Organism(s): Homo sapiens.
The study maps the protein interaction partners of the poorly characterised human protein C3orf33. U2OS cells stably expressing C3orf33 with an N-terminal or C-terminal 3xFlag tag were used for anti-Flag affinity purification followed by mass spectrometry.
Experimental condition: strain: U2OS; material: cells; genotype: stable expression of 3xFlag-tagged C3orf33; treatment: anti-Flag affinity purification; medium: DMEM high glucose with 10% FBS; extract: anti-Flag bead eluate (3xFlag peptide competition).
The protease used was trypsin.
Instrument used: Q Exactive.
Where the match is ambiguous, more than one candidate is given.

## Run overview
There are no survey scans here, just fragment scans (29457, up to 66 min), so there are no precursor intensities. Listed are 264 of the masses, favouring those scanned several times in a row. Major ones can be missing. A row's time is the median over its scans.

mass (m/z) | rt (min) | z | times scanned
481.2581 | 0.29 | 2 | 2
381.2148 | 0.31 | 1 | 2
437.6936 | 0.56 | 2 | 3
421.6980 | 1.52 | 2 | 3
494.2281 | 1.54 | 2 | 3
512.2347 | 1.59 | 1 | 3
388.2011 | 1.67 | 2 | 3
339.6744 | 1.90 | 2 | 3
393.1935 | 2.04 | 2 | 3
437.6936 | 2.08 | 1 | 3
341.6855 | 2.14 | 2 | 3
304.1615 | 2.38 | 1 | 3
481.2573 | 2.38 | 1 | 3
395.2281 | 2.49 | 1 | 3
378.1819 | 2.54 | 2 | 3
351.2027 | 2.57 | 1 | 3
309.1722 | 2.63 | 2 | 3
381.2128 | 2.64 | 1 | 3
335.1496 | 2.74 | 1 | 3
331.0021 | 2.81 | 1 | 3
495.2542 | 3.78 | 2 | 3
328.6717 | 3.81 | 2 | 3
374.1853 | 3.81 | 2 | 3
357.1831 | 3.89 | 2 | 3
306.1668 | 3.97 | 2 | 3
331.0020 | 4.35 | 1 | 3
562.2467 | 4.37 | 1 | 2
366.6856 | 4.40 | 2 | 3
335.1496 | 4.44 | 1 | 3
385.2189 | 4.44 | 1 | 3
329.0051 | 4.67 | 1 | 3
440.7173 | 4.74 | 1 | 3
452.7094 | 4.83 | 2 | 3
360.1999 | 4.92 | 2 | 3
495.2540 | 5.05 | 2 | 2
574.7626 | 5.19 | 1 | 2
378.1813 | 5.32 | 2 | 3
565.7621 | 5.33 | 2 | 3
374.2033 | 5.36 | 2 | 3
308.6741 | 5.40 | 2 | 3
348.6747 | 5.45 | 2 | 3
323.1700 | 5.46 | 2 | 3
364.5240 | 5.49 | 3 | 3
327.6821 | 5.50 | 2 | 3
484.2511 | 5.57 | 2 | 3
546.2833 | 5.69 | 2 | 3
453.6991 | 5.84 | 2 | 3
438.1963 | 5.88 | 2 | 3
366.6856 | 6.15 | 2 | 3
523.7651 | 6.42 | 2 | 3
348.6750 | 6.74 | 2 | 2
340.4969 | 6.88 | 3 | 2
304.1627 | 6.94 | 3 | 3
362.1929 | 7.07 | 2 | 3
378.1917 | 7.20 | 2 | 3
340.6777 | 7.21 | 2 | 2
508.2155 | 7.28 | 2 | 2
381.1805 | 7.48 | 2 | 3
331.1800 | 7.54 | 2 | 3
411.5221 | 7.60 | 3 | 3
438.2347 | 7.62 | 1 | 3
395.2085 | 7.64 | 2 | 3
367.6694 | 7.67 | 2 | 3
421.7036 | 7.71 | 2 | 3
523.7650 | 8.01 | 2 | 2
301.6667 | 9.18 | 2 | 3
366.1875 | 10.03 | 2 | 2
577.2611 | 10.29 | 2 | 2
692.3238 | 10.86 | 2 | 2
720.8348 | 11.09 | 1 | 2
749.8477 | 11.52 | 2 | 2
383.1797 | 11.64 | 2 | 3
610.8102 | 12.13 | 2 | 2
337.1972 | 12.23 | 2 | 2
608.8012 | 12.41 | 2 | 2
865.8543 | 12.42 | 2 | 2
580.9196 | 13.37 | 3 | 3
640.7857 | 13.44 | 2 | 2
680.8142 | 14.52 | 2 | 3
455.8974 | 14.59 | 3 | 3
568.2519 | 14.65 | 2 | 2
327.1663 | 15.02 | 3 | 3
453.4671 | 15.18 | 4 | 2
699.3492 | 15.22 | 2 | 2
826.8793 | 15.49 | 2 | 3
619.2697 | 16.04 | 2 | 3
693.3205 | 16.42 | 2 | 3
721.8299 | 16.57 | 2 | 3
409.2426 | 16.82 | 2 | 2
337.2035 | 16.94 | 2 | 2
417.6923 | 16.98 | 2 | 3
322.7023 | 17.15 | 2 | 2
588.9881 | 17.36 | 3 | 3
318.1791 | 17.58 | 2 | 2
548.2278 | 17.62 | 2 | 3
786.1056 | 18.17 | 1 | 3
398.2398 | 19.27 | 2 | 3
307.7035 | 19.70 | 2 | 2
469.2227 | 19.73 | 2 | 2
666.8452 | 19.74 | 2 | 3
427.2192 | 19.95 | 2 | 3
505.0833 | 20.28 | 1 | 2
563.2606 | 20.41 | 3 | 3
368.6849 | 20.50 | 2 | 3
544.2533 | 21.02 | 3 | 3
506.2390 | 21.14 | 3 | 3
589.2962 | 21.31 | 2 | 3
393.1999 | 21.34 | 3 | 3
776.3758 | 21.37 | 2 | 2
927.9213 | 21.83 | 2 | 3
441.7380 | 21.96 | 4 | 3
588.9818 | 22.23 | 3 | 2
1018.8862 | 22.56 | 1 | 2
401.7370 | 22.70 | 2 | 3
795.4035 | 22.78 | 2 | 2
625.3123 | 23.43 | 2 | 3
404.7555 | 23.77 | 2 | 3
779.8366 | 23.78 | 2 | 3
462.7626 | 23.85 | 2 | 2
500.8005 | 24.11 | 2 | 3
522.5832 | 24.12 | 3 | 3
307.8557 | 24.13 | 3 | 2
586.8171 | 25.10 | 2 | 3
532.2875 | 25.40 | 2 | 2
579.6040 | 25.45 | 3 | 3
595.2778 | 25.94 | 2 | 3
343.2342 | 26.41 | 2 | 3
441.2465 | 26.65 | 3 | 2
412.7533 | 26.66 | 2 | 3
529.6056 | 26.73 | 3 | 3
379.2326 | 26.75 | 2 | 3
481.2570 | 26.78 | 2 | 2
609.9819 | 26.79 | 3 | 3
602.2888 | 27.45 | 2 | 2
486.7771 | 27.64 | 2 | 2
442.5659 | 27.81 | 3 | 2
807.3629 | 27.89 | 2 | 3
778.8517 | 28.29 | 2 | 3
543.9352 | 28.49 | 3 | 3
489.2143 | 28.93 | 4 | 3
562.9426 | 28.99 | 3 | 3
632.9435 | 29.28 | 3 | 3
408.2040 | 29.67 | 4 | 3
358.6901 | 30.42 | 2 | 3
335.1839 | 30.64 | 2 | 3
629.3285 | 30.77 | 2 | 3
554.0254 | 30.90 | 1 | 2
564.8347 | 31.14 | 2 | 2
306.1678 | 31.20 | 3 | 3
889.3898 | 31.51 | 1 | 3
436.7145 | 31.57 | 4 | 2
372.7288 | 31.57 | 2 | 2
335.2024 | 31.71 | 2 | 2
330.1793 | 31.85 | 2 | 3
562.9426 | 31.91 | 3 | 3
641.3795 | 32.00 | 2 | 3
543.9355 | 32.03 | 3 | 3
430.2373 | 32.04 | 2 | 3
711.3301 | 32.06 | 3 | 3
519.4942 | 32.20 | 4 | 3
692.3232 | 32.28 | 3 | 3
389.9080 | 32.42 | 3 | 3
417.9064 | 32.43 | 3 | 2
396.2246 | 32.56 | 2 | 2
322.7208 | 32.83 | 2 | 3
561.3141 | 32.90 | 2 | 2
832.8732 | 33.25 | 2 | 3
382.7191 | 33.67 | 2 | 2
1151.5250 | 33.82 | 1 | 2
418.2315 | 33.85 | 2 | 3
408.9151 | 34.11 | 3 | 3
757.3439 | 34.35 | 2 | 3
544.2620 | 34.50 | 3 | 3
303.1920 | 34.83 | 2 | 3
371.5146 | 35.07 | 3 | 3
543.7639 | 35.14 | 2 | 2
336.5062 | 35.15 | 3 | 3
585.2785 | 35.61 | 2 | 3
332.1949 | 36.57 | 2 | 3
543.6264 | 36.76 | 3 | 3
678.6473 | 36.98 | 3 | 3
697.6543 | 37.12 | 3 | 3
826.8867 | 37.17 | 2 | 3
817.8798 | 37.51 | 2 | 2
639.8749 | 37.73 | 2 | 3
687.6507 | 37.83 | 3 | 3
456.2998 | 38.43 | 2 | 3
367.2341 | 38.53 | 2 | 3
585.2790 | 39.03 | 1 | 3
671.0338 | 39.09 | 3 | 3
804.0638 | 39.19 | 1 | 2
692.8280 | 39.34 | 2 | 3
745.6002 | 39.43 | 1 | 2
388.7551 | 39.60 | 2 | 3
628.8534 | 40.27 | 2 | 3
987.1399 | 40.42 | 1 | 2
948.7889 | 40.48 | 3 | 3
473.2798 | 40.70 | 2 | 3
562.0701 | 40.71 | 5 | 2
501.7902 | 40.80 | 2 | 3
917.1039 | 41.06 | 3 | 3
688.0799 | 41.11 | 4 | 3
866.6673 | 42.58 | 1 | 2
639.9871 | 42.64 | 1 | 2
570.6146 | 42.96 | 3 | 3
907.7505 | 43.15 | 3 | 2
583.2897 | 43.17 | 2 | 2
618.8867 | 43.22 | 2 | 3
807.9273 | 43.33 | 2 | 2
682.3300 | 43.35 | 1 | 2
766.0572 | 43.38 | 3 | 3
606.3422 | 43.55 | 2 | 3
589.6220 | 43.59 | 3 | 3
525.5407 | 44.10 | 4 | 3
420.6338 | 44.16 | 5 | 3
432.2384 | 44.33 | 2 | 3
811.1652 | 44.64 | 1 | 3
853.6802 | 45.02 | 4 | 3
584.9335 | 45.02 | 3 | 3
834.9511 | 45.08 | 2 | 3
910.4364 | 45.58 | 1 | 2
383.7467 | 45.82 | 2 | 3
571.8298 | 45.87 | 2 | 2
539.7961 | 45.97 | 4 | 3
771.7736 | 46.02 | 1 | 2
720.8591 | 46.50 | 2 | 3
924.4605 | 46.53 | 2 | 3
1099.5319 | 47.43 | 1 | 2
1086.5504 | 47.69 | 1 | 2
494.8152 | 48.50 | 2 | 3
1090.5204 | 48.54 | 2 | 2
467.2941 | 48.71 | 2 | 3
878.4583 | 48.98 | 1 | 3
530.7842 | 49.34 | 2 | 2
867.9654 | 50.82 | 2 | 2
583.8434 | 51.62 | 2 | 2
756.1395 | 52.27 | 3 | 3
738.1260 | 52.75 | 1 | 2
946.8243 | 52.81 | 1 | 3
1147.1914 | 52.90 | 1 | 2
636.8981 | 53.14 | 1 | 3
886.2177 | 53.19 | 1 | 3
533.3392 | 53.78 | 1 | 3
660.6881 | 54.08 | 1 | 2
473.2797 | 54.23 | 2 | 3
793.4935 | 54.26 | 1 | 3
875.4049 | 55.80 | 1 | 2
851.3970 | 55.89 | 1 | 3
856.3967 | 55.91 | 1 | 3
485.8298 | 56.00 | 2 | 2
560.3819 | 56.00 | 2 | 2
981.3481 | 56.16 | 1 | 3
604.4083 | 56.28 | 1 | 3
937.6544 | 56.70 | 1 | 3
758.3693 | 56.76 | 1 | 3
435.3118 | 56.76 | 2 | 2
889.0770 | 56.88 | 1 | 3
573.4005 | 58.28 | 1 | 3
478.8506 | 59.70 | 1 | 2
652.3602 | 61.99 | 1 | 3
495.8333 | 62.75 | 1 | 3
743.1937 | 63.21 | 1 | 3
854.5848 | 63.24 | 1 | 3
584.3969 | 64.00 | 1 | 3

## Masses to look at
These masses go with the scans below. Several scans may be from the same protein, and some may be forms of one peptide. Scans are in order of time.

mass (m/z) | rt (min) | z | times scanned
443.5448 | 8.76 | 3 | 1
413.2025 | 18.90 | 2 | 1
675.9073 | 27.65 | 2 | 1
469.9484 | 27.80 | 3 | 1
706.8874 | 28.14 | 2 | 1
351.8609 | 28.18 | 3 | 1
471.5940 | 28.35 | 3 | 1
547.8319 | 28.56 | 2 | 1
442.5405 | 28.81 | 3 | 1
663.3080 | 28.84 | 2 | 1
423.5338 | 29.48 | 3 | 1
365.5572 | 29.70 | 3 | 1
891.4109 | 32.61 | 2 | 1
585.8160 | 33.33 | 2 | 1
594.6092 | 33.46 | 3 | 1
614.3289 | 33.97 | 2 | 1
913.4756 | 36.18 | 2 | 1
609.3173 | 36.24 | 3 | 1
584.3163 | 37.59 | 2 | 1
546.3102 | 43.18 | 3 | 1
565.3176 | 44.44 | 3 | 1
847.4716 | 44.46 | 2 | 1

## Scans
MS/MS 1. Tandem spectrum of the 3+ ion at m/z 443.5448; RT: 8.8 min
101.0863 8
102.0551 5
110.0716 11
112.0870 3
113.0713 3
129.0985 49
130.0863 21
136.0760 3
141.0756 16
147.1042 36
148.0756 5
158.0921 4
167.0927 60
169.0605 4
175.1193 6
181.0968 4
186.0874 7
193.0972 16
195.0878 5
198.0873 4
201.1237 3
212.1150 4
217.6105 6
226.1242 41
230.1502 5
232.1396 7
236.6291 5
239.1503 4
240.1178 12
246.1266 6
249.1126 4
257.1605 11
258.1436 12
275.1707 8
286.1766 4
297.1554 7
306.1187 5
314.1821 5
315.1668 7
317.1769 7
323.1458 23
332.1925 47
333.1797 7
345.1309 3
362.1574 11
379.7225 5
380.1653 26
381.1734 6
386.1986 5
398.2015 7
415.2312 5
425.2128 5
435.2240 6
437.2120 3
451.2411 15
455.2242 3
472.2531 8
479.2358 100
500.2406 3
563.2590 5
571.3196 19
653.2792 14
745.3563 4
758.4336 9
Hits: not identified

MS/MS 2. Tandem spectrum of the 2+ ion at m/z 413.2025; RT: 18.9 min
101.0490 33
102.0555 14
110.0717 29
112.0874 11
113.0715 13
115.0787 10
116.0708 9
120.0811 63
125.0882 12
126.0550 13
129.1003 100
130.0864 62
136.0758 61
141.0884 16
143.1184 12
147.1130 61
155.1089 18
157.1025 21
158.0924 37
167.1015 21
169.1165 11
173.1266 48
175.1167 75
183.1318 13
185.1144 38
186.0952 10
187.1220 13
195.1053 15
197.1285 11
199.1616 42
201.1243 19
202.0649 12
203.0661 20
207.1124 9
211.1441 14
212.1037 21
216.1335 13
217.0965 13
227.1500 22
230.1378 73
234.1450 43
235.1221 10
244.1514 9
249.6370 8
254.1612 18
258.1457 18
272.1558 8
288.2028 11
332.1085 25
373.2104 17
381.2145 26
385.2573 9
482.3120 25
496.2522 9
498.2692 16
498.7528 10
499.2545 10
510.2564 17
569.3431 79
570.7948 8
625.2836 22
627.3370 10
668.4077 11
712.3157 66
Hits:
- LSDEFSK - 0.95
Annotation: 102.0555 E immonium, 120.0811 F immonium, 130.0864 y1-NH3, 147.1130 y1, 173.1266 a2, 201.1243 b2, 216.1335 y2-H2O, 234.1450 y2, 332.1085 SDE internal, 381.2145 y3, 510.2564 y4, 625.2836 y5, 712.3157 y6

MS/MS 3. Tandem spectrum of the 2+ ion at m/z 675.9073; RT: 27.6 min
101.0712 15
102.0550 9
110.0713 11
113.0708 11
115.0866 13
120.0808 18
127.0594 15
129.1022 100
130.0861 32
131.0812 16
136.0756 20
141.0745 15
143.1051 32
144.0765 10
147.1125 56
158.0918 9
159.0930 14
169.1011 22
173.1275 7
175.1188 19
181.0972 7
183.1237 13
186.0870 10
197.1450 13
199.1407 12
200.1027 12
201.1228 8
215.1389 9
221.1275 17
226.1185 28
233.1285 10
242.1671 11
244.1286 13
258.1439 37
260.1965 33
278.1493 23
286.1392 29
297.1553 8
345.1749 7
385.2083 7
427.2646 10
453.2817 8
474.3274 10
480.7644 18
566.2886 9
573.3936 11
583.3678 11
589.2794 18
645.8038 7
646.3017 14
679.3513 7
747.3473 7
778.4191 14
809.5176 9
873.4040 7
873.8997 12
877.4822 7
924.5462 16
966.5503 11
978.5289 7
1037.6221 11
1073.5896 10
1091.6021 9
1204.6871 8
Hits:
- ANKLDHVVTIIK - 0.99
Annotation: 110.0713 H immonium, 129.1022 y1-H2O, 130.0861 y1-NH3, 147.1125 y1, 158.0918 a2, 186.0870 b2, 260.1965 y2, 297.1553 b3-NH3, 427.2646 b4, 474.3274 y4, 480.7644 b9-H2O²⁺, 573.3936 y5, 583.3678 y10²⁺, 679.3513 b6, 778.4191 b7, 809.5176 y7, 877.4822 b8, 924.5462 y8, 978.5289 b9, 1037.6221 y9, 1073.5896 b10-H2O, 1091.6021 b10, 1204.6871 b11

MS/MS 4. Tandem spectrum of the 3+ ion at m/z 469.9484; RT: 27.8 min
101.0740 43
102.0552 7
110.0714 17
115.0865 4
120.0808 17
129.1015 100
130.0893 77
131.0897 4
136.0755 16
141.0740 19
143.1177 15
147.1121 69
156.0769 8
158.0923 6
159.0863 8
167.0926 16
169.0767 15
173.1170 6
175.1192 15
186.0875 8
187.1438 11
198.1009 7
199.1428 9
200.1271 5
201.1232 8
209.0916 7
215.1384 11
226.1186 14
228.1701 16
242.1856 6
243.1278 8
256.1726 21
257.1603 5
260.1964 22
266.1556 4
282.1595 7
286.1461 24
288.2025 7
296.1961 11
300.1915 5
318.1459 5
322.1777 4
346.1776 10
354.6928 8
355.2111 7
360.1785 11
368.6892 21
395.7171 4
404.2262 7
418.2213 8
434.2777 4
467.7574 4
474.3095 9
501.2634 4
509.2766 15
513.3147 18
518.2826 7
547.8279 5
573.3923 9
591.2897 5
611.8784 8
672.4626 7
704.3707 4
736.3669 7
Relative to scan 3, this peptide measures about 57.02 Da heavier. Recurring here: that scan's b2, y1, y2 and y5. Shifted by that mass, divided by the ion's charge: scan 3's b6 to 736.3669, y10²⁺ to 611.8784.
Hits:
- ANKLDH[Carbamidomethyl]VVTIIK - 0.65
- ANKLD[Carbamidomethyl]HVVTIIK - 0.05
The doubt is over which residue is modified.
Annotation for the leading candidate: 110.0714 H immonium, 129.1015 y1-H2O, 147.1121 y1, 158.0923 a2, 186.0875 b2, 187.1438 y3²⁺, 242.1856 y2-H2O, 260.1964 y2, 300.1915 VVT internal, 360.1785 b6-NH3²⁺, 368.6892 b6²⁺, 418.2213 b7²⁺, 467.7574 b8²⁺, 509.2766 b9-H2O²⁺, 518.2826 b9²⁺, 547.8279 y9²⁺, 573.3923 y5, 611.8784 y10²⁺, 672.4626 y6, 736.3669 b6

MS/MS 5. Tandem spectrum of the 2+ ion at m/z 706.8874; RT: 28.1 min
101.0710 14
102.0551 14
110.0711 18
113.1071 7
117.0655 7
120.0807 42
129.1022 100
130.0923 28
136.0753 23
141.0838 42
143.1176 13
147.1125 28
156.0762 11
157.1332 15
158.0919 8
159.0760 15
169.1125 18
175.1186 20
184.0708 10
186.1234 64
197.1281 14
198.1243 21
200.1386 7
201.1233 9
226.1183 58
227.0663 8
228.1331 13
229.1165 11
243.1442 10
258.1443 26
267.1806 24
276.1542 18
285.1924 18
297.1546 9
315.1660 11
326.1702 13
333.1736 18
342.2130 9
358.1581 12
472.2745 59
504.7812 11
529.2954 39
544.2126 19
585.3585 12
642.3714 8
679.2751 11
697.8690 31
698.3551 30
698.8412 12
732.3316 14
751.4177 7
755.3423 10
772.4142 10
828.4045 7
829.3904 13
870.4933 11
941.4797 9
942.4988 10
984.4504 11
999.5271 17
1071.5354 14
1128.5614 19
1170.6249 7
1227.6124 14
Hits:
- GKVEEVE[Carbamidomethyl]LPVEK - 0.60
- GKVEE[Carbamidomethyl]VELPVEK - 0.05
The doubt is over which residue is modified.
Annotation for the leading candidate: 102.0551 E immonium, 129.1022 y1-H2O, 147.1125 y1, 186.1234 b2, 258.1443 y2-H2O, 267.1806 b3-H2O, 276.1542 y2, 285.1924 b3, 326.1702 PVE internal, 358.1581 VEE internal, 472.2745 y4, 585.3585 y5, 697.8690 prec-H2O²⁺, 828.4045 b7, 870.4933 y7, 941.4797 b8, 999.5271 y8, 1128.5614 y9

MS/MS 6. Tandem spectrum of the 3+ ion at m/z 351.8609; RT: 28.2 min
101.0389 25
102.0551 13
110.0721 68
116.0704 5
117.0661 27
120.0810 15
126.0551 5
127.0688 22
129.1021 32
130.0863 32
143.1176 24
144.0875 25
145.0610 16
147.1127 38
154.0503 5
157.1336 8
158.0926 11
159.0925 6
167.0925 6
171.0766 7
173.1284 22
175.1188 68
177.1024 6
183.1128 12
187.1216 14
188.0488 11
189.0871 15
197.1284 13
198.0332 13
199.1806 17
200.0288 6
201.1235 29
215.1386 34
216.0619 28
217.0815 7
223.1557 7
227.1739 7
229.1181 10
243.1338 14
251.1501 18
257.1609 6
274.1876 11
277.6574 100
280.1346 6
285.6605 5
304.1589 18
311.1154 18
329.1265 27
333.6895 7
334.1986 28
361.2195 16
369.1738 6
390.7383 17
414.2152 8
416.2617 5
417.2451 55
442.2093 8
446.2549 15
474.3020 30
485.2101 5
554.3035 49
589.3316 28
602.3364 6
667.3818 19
Hits:
- GSELLHLER - 0.99
Annotation: 102.0551 E immonium, 110.0721 H immonium, 117.0661 a2, 145.0610 b2, 158.0926 y1-NH3, 175.1188 y1, 189.0871 SE-CO internal, 199.1806 LL-CO internal, 215.1386 EL-CO internal, 217.0815 SE internal, 223.1557 LH-CO internal, 227.1739 LL internal, 243.1338 EL internal, 251.1501 LH internal, 277.6574 y4²⁺, 304.1589 y2, 334.1986 y5²⁺, 369.1738 b4-H2O, 390.7383 y6²⁺, 417.2451 y3, 446.2549 y7-H2O²⁺, 554.3035 y4, 667.3818 y5

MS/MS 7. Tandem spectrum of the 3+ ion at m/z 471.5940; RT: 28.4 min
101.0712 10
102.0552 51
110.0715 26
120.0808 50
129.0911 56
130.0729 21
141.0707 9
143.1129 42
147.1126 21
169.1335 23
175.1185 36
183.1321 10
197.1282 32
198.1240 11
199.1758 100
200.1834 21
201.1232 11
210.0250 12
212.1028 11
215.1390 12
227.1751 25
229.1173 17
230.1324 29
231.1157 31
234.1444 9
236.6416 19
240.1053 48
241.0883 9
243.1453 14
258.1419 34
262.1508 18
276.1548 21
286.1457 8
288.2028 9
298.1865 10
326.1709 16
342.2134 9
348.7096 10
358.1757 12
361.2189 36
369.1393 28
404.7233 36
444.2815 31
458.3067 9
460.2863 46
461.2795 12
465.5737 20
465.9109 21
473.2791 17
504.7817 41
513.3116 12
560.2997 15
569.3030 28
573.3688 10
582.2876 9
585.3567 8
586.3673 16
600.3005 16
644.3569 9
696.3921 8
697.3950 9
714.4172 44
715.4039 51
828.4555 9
Hits:
- [Carbamidomethyl]-GKVEEVELPVEK - 0.65
- GK[Carbamidomethyl]VEEVELPVEK - 0.05
The doubt is over which residue is modified.
Annotation for the leading candidate: 102.0552 E immonium, 147.1126 y1, 236.6416 y4²⁺, 243.1453 b2, 258.1419 y2-H2O, 276.1548 y2, 342.2134 b3, 465.9109 prec-NH3³⁺, 560.2997 b10-H2O²⁺, 569.3030 b10²⁺, 582.2876 b5-H2O, 585.3567 y5, 600.3005 b5, 696.3921 y6-H2O

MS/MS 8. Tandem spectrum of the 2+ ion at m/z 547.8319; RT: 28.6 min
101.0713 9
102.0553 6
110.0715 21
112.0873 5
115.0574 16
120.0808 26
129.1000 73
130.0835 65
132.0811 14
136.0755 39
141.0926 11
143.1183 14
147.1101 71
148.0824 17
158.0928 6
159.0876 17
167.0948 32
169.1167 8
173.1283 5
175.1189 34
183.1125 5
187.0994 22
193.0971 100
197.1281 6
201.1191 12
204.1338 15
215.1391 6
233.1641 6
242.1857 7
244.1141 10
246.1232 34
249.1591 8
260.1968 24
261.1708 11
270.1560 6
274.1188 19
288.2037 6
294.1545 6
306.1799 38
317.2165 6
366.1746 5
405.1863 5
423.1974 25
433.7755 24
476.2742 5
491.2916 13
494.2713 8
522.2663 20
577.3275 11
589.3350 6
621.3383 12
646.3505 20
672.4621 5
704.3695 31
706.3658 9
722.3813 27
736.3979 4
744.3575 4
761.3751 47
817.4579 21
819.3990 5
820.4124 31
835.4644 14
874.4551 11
Hits: not identified

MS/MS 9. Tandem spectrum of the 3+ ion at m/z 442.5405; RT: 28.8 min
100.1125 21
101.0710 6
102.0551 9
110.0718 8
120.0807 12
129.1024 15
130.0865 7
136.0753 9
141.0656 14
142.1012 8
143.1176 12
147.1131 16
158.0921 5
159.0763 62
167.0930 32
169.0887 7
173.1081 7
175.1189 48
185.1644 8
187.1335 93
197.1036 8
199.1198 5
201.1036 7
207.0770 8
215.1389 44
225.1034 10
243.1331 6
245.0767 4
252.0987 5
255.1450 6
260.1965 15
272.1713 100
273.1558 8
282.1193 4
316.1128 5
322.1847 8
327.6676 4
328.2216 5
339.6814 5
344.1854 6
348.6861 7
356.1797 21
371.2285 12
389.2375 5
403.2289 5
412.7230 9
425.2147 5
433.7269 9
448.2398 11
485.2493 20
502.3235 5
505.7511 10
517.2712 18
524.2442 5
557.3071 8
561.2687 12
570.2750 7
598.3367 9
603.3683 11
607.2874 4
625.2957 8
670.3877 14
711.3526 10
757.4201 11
Hits:
- DAEDALH[Carbamidomethyl]NLDR - 0.90
Annotation: 102.0551 E immonium, 110.0718 H immonium, 158.0921 y1-NH3, 159.0763 a2, 175.1189 y1, 316.1128 b3, 356.1797 y5²⁺, 403.2289 y3, 412.7230 y6²⁺, 448.2398 y7²⁺, 505.7511 y8²⁺, 517.2712 y4, 561.2687 y9-H2O²⁺, 570.2750 y9²⁺, 711.3526 y5

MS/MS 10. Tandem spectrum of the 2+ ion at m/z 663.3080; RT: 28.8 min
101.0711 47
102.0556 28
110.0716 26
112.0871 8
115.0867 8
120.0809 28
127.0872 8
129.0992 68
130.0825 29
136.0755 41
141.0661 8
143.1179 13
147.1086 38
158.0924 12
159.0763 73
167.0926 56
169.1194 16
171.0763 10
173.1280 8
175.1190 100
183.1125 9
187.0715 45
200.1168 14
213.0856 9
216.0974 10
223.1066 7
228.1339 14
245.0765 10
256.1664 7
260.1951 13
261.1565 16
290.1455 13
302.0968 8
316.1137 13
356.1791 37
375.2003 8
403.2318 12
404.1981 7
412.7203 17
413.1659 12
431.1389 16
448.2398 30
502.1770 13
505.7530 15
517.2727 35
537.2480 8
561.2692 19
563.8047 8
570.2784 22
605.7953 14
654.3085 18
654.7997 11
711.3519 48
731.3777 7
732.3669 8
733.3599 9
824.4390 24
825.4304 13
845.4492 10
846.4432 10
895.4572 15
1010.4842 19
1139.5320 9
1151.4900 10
Same neutral mass as scan 9, at another charge and at about the same time. Shared peaks include that scan's y3, y4, y5, y5²⁺, y6²⁺, y7²⁺, y8²⁺ and y9²⁺.
Hits:
- DAEDALH[Carbamidomethyl]NLDR - 0.90
Annotation: 102.0556 E immonium, 110.0716 H immonium, 112.0871 R-NH3 immonium, 158.0924 y1-NH3, 159.0763 a2, 175.1190 y1, 187.0715 b2, 228.1339 NL internal, 245.0765 ED internal, 290.1455 y2, 316.1137 b3, 356.1791 y5²⁺, 403.2318 y3, 412.7203 y6²⁺, 431.1389 b4, 448.2398 y7²⁺, 502.1770 b5, 505.7530 y8²⁺, 517.2727 y4, 561.2692 y9-H2O²⁺, 570.2784 y9²⁺, 605.7953 y10²⁺, 654.3085 prec-H2O²⁺, 654.7997 prec-NH3²⁺, 711.3519 y5, 824.4390 y6, 895.4572 y7, 1010.4842 y8, 1139.5320 y9, 1151.4900 b10

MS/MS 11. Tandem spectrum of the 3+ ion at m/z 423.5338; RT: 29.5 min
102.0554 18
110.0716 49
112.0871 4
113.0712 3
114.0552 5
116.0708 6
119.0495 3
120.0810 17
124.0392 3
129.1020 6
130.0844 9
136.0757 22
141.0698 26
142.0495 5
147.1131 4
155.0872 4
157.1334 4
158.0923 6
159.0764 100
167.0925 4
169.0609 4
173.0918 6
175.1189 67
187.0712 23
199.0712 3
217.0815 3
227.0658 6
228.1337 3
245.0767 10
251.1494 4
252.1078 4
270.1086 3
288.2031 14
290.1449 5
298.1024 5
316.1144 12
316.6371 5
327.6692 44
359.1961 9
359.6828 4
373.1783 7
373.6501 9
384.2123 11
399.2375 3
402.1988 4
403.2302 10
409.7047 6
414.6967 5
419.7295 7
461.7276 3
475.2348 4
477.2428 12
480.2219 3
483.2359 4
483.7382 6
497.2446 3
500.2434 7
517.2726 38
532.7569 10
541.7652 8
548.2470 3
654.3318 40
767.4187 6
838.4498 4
Relative to scan 9, this peptide measures about 57.02 Da lighter. The peaks in common include scan 9's b3, y1, y3 and y4. Moved by the same mass, divided by the ion's charge: scan 9's y5 to 654.3318, y5²⁺ to 327.6692, y6²⁺ to 384.2123, y7²⁺ to 419.7295, y8²⁺ to 477.2428.
Hits:
- DAEDALHNLDR - 0.99
Annotation: 102.0554 E immonium, 110.0716 H immonium, 112.0871 R-NH3 immonium, 158.0923 y1-NH3, 159.0764 a2, 169.0609 b2-H2O, 175.1189 y1, 187.0712 b2, 217.0815 ED-CO internal, 227.0658 ED-H2O internal, 228.1337 NL internal, 245.0767 ED internal, 251.1494 LH internal, 252.1078 HN internal, 290.1449 y2, 298.1024 b3-H2O, 316.1144 b3, 327.6692 y5²⁺, 384.2123 y6²⁺, 403.2302 y3, 419.7295 y7²⁺, 477.2428 y8²⁺, 480.2219 HNLD internal, 500.2434 y4-NH3, 517.2726 y4, 532.7569 y9-H2O²⁺, 541.7652 y9²⁺, 654.3318 y5, 767.4187 y6, 838.4498 y7

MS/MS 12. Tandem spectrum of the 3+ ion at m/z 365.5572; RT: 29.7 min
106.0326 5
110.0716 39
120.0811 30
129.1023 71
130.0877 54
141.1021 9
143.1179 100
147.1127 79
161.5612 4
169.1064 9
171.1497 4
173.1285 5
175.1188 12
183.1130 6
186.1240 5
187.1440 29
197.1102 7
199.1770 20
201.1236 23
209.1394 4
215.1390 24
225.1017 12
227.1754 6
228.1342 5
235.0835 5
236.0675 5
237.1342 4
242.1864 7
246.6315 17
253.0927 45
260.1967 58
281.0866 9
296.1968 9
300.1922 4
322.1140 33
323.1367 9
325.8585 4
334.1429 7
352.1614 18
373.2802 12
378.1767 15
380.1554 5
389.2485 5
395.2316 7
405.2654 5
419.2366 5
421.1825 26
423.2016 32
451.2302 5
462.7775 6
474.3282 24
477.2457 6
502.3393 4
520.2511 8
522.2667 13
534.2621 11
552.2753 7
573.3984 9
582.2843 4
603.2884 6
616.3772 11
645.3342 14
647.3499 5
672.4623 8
Against scan 3, the neutral mass is about 256.15 Da lighter. Shared peaks include that scan's y1, y2, y4 and y5. Moved by the same mass: that scan's b6 to 423.2016 (b3 here), b7 to 522.2667 (b4 here).
Hits:
- [Carbamidomethyl]-LDHVVTIIK - 0.85
Annotation: 110.0716 H immonium, 129.1023 y1-H2O, 130.0877 y1-NH3, 143.1179 a1, 147.1127 y1, 173.1285 VT-CO internal, 183.1130 VT-H2O internal, 187.1440 y3²⁺, 201.1236 VT internal, 209.1394 HV-CO internal, 215.1390 TI internal, 227.1754 II internal, 237.1342 HV internal, 242.1864 y2-H2O, 253.0927 DH internal, 260.1967 y2, 300.1922 VVT internal, 352.1614 DHV internal, 373.2802 y3, 405.2654 y7²⁺, 423.2016 b3, 451.2302 DHVV internal, 462.7775 y8²⁺, 474.3282 y4, 522.2667 b4, 573.3984 y5, 672.4623 y6

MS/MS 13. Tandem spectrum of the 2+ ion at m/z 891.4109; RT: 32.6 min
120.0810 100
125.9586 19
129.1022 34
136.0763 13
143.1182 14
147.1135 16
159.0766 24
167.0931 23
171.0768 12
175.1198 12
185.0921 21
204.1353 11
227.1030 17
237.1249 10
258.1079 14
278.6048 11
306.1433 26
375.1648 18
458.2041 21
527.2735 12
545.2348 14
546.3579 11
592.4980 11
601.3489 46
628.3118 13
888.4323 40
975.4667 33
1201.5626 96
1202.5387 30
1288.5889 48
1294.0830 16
Hits:
- TGFSTSPESPYTH[Carbamidomethyl]WK - 0.75
Annotation: 120.0810 F immonium, 129.1022 y1-H2O, 136.0763 Y immonium, 147.1135 y1, 159.0766 b2, 185.0921 SP internal, 227.1030 PE internal, 306.1433 b3, 375.1648 b4-H2O, 527.2735 y3, 628.3118 y4, 888.4323 y6, 975.4667 y7, 1201.5626 y9, 1288.5889 y10

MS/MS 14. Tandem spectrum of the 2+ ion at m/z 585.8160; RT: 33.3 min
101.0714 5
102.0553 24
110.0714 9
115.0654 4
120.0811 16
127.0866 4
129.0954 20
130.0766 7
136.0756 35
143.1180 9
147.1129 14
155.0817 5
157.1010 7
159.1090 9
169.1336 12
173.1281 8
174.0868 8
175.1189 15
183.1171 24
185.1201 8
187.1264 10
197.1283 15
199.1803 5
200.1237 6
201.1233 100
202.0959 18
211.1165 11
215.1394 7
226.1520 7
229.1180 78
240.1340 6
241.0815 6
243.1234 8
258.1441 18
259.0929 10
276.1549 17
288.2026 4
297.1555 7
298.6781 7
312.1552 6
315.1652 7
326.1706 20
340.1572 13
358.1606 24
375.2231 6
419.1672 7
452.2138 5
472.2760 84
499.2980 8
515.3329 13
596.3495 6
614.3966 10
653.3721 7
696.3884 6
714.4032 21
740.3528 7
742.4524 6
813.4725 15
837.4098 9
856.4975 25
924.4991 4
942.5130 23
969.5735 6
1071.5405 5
Hits:
- VEEVELPVEK - 0.99
Annotation: 102.0553 E immonium, 147.1129 y1, 169.1336 PV-CO internal, 197.1283 PV internal, 201.1233 a2, 229.1180 b2, 241.0815 EE-H2O internal, 258.1441 y2-H2O, 259.0929 EE internal, 276.1549 y2, 326.1706 PVE internal, 358.1606 b3, 375.2231 y3, 472.2760 y4, 696.3884 y6-H2O, 714.4032 y6, 813.4725 y7, 924.4991 y8-H2O, 942.5130 y8

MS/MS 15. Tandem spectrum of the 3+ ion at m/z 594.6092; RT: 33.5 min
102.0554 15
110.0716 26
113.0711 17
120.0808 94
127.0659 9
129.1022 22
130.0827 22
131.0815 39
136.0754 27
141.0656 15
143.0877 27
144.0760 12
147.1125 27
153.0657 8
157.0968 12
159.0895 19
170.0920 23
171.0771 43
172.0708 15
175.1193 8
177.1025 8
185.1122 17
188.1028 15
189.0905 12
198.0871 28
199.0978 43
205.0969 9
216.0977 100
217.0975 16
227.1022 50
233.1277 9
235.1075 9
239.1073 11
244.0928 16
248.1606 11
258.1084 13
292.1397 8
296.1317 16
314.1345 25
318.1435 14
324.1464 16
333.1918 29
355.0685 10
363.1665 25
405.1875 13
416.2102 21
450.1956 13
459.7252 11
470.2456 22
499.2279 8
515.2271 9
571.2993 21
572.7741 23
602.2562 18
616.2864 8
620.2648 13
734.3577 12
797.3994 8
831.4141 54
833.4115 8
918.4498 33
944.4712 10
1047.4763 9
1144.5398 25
Hits:
- [Carbamidomethyl]-TGFSTSPESPYTHWK - 0.75
Annotation: 102.0554 E immonium, 110.0716 H immonium, 120.0808 F immonium, 129.1022 y1-H2O, 131.0815 a1, 136.0754 Y immonium, 147.1125 y1, 159.0895 W immonium, 177.1025 GF-CO internal, 188.1028 a2, 198.0871 b2-H2O, 205.0969 GF internal, 216.0977 b2, 217.0975 FS-H2O internal, 227.1022 PE internal, 235.1075 FS internal, 314.1345 SPE internal, 324.1464 HW internal, 333.1918 y2, 363.1665 b3, 416.2102 y6²⁺, 450.1956 b4, 459.7252 y7²⁺, 470.2456 y3, 499.2279 PYTH internal, 571.2993 y4, 572.7741 y9²⁺, 616.2864 y10²⁺, 620.2648 b6-H2O, 734.3577 y5, 831.4141 y6, 918.4498 y7, 1047.4763 y8, 1144.5398 y9

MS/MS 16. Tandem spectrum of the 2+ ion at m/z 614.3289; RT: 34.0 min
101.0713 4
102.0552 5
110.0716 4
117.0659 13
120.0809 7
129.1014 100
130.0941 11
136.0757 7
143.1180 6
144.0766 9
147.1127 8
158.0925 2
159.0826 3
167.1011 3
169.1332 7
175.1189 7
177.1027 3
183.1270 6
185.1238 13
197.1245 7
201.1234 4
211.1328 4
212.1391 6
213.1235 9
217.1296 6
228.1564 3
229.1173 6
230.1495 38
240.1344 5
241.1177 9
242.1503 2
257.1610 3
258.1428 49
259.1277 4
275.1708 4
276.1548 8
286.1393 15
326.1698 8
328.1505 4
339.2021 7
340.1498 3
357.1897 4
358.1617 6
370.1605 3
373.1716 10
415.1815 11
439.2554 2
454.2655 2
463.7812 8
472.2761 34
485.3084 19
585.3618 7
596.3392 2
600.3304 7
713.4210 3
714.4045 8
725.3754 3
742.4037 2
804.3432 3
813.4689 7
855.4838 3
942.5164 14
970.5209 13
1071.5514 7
Relative to scan 14, this peptide measures about 57.03 Da heavier. Recurring here: scan 14's y1, y2, y4, y6, y7 and y8. Shifted by that mass: scan 14's b2 to 286.1393, b3 to 415.1815.
Hits:
- [Carbamidomethyl]-VEEVELPVEK - 0.85
Annotation: 102.0552 E immonium, 129.1014 a1, 147.1127 y1, 201.1234 EV-CO internal, 229.1173 EV internal, 258.1428 a2, 259.1277 y2-NH3, 276.1548 y2, 286.1393 b2, 326.1698 PVE internal, 340.1498 EEV-H2O internal, 358.1617 EEV internal, 415.1815 b3, 439.2554 VELP internal, 454.2655 y4-H2O, 472.2761 y4, 585.3618 y5, 714.4045 y6, 813.4689 y7, 942.5164 y8, 1071.5514 y9

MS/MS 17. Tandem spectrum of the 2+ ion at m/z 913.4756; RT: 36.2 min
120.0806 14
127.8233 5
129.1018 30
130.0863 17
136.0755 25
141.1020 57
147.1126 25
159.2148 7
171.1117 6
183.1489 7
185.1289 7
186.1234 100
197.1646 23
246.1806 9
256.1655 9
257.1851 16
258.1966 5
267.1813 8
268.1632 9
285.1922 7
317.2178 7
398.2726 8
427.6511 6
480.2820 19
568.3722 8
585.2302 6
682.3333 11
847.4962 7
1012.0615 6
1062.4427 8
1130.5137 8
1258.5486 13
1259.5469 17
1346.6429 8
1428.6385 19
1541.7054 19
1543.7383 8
Hits:
- [Carbamidomethyl]-KVIGIEC[Carbamidomethyl]SSISDYAVK - 0.80
- K[Carbamidomethyl]VIGIEC[Carbamidomethyl]SSISDYAVK - 0.10
The doubt is over which residue is modified.
Annotation for the leading candidate: 129.1018 y1-H2O, 130.0863 y1-NH3, 136.0755 Y immonium, 147.1126 y1, 171.1117 IG internal, 186.1234 b1, 246.1806 y2, 267.1813 b2-H2O, 268.1632 b2-NH3, 285.1922 b2, 317.2178 y3, 398.2726 b3, 480.2820 y4, 568.3722 b5, 682.3333 y6, 1258.5486 y11, 1259.5469 y11 isotope, 1346.6429 b12

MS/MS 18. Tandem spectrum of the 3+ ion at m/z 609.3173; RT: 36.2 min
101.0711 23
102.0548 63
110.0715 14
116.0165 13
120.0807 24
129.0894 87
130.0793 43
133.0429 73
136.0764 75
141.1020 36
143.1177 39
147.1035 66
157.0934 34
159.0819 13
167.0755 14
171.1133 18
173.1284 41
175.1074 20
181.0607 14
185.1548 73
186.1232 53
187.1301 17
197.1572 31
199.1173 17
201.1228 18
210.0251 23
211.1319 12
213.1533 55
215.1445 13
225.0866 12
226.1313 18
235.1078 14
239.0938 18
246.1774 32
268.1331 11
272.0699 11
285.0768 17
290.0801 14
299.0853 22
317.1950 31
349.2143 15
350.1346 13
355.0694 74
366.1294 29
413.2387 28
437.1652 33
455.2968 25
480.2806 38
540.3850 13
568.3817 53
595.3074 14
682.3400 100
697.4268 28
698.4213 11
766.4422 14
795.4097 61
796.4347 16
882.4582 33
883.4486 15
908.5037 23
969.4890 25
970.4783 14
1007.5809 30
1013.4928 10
Hits:
- [Carbamidomethyl]-KVIGIEC[Carbamidomethyl]SSISDYAVK - 0.75
- K[Carbamidomethyl]VIGIEC[Carbamidomethyl]SSISDYAVK - 0.15
The doubt is over which residue is modified.
Annotation for the leading candidate: 102.0548 E immonium, 133.0429 C(cam) immonium, 136.0764 Y immonium, 186.1232 b1, 246.1774 y2, 349.2143 b6²⁺, 350.1346 DYA internal, 366.1294 SDY internal, 413.2387 IGIE internal, 437.1652 SDYA internal, 455.2968 b4, 480.2806 y4, 540.3850 a5, 568.3817 b5, 595.3074 y5, 682.3400 y6, 697.4268 b6, 882.4582 y8, 969.4890 y9, 1013.4928 b9-H2O

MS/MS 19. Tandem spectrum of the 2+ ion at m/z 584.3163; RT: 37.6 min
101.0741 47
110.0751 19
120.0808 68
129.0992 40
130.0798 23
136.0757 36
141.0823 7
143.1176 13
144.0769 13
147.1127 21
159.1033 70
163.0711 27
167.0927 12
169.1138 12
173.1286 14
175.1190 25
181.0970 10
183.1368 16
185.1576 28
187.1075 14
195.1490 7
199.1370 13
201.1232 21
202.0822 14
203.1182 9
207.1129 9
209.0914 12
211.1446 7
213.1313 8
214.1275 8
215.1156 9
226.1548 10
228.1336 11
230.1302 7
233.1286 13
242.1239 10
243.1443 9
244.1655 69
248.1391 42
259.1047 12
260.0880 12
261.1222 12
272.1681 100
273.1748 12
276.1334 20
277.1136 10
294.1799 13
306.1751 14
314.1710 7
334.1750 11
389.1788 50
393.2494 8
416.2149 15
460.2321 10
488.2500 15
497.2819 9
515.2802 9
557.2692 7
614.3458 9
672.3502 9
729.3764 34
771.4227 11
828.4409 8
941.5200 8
Hits:
- EPLVDVVD[Carbamidomethyl]PK - 0.90
Annotation: 147.1127 y1, 209.0914 b2-H2O, 226.1548 y2-H2O, 244.1655 y2, 416.2149 y3, 515.2802 y4, 614.3458 y5, 729.3764 y6, 828.4409 y7, 941.5200 y8

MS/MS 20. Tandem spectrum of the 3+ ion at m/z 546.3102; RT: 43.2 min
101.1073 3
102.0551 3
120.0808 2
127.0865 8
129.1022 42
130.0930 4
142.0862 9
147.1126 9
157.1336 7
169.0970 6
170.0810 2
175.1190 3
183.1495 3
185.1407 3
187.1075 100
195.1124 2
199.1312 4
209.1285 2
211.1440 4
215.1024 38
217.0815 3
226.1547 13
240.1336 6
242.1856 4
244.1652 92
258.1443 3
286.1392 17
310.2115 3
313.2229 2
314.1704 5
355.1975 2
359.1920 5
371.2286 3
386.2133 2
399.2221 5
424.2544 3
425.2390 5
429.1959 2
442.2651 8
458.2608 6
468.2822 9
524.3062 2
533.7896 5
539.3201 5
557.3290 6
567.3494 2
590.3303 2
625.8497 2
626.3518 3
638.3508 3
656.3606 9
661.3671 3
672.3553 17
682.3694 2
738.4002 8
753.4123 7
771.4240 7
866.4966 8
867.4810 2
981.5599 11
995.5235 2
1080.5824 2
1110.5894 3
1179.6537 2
Hits:
- DVAIKEPLVDVVDPK - 0.99
Annotation: 101.1073 K immonium, 102.0551 E immonium, 129.1022 y1-H2O, 147.1126 y1, 183.1495 PL-CO internal, 187.1075 a2, 211.1440 PL internal, 215.1024 b2, 226.1547 y2-H2O, 242.1856 IK internal, 244.1652 y2, 258.1443 a3, 286.1392 b3, 310.2115 PLV internal, 313.2229 AIK internal, 314.1704 VDV internal, 355.1975 KEP internal, 359.1920 y3, 371.2286 a4, 386.2133 y7²⁺, 399.2221 b4, 425.2390 b8-NH3²⁺, 429.1959 DVVD internal, 442.2651 AIKE internal, 458.2608 y4, 468.2822 IKEP internal, 524.3062 PLVDV internal, 539.3201 y5-H2O, 557.3290 y5, 590.3303 b11²⁺, 638.3508 b6-H2O, 656.3606 b6, 672.3553 y6, 753.4123 b7, 771.4240 y7, 866.4966 b8, 867.4810 y8-NH3, 981.5599 y9, 1080.5824 b10, 1179.6537 b11

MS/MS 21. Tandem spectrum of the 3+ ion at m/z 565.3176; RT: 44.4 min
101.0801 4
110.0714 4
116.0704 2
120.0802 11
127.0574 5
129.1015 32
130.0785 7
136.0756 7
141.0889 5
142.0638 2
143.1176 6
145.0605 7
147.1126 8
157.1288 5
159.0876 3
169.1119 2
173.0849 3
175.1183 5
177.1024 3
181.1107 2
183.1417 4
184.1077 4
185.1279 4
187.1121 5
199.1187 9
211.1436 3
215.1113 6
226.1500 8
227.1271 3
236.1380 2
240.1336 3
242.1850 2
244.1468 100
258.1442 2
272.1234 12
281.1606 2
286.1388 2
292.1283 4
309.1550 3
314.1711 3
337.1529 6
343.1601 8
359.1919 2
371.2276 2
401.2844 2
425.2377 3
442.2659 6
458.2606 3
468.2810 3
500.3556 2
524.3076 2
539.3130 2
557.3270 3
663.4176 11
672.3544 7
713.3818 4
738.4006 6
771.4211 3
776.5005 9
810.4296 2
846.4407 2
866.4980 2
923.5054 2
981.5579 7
Against scan 20, the neutral mass is about 57.02 Da heavier. The peaks in common include that scan's y1, y3, y4, y5, y6, y7 and y9. Shifted by that mass: scan 20's b2 to 272.1234, b3 to 343.1601, b6 to 713.3818, b7 to 810.4296.
Hits:
- [Carbamidomethyl]-DVAIKEPLVDVVDPK - 0.70
Annotation: 129.1015 y1-H2O, 145.0605 a1, 147.1126 y1, 272.1234 b2, 343.1601 b3, 359.1919 y3, 458.2606 y4, 539.3130 y5-H2O, 557.3270 y5, 672.3544 y6, 713.3818 b6, 771.4211 y7, 810.4296 b7, 866.4980 y8-H2O, 981.5579 y9

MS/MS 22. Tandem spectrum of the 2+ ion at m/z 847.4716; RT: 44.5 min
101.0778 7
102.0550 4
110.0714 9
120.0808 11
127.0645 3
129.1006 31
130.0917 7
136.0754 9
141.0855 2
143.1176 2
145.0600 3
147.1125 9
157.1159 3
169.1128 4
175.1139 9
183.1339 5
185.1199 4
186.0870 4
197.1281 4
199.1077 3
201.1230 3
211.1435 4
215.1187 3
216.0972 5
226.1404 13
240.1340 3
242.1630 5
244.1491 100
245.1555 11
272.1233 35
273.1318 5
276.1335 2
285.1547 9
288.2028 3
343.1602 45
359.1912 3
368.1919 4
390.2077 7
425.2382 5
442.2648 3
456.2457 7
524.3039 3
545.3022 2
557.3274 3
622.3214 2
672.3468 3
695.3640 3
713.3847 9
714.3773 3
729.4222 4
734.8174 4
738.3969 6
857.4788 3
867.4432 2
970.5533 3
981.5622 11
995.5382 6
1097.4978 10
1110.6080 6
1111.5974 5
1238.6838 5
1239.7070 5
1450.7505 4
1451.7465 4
Relative to scan 20, the neutral mass is about 57.02 Da heavier. The peaks in common include that scan's y1, y3, y5, y6 and y9. Moved by the same mass: scan 20's b2 to 272.1233, b3 to 343.1602, b4 to 456.2457, b6 to 713.3847.
Hits:
- [Carbamidomethyl]-DVAIKEPLVDVVDPK - 0.70
Annotation: 102.0550 E immonium, 129.1006 y1-H2O, 145.0600 a1, 147.1125 y1, 272.1233 b2, 343.1602 b3, 359.1912 y3, 425.2382 PLVD internal, 442.2648 AIKE internal, 456.2457 b4, 524.3039 PLVDV internal, 557.3274 y5, 672.3468 y6, 695.3640 b6-H2O, 713.3847 b6, 981.5622 y9, 1110.6080 y10, 1238.6838 y11, 1450.7505 b13, 1451.7465 b13 isotope

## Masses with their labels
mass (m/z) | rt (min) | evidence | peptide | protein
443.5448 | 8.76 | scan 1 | unlabelled | -
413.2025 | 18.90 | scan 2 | LSDEFSK | DDX50
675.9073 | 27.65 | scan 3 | ANKLDHVVTIIK | PRMT1
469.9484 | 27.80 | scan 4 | ANKLDH[Carbamidomethyl]VVTIIK (uncertain) | PRMT1, if the peptide is right
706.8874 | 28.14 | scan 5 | GKVEEVE[Carbamidomethyl]LPVEK (uncertain) | PRMT1 (or a close relative), if the peptide is right
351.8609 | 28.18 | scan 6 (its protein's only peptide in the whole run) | GSELLHLER | DGKD (rests on one peptide)
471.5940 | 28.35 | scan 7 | [Carbamidomethyl]-GKVEEVELPVEK (uncertain) | PRMT1 (or a close relative), if the peptide is right
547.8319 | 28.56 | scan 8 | unlabelled | -
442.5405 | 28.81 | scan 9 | DAEDALH[Carbamidomethyl]NLDR | SRSF10
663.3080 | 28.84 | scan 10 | DAEDALH[Carbamidomethyl]NLDR | SRSF10
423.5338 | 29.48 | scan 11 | DAEDALHNLDR | SRSF10
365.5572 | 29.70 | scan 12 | [Carbamidomethyl]-LDHVVTIIK | PRMT1
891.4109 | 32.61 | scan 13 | TGFSTSPESPYTH[Carbamidomethyl]WK (uncertain) | PRMT1, if the peptide is right
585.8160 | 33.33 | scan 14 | VEEVELPVEK | PRMT1 (or a close relative)
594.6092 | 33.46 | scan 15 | [Carbamidomethyl]-TGFSTSPESPYTHWK (uncertain) | PRMT1, if the peptide is right
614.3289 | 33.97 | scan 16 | [Carbamidomethyl]-VEEVELPVEK | PRMT1 (or a close relative)
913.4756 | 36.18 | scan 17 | [Carbamidomethyl]-KVIGIEC[Carbamidomethyl]SSISDYAVK (site uncertain) | PRMT1
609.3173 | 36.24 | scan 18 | [Carbamidomethyl]-KVIGIEC[Carbamidomethyl]SSISDYAVK (site uncertain) | PRMT1
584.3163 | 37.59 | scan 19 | EPLVDVVD[Carbamidomethyl]PK | PRMT1
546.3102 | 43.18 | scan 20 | DVAIKEPLVDVVDPK | PRMT1
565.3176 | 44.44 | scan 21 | [Carbamidomethyl]-DVAIKEPLVDVVDPK (uncertain) | PRMT1, if the peptide is right
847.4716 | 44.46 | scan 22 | [Carbamidomethyl]-DVAIKEPLVDVVDPK (uncertain) | PRMT1, if the peptide is right

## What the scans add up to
- Scans 3, 12, 14, 16, 17, 18, 19 and 20: 6 peptides of Protein arginine N-methyltransferase 1 (PRMT1, Q99873). These scans cover residues 113-128, 132-143, 146-155 and 229-243 of its 371 residues. 1 of the peptides could also come from a close relative. Scans 4, 5, 7, 13, 15, 21 and 22 may belong here too.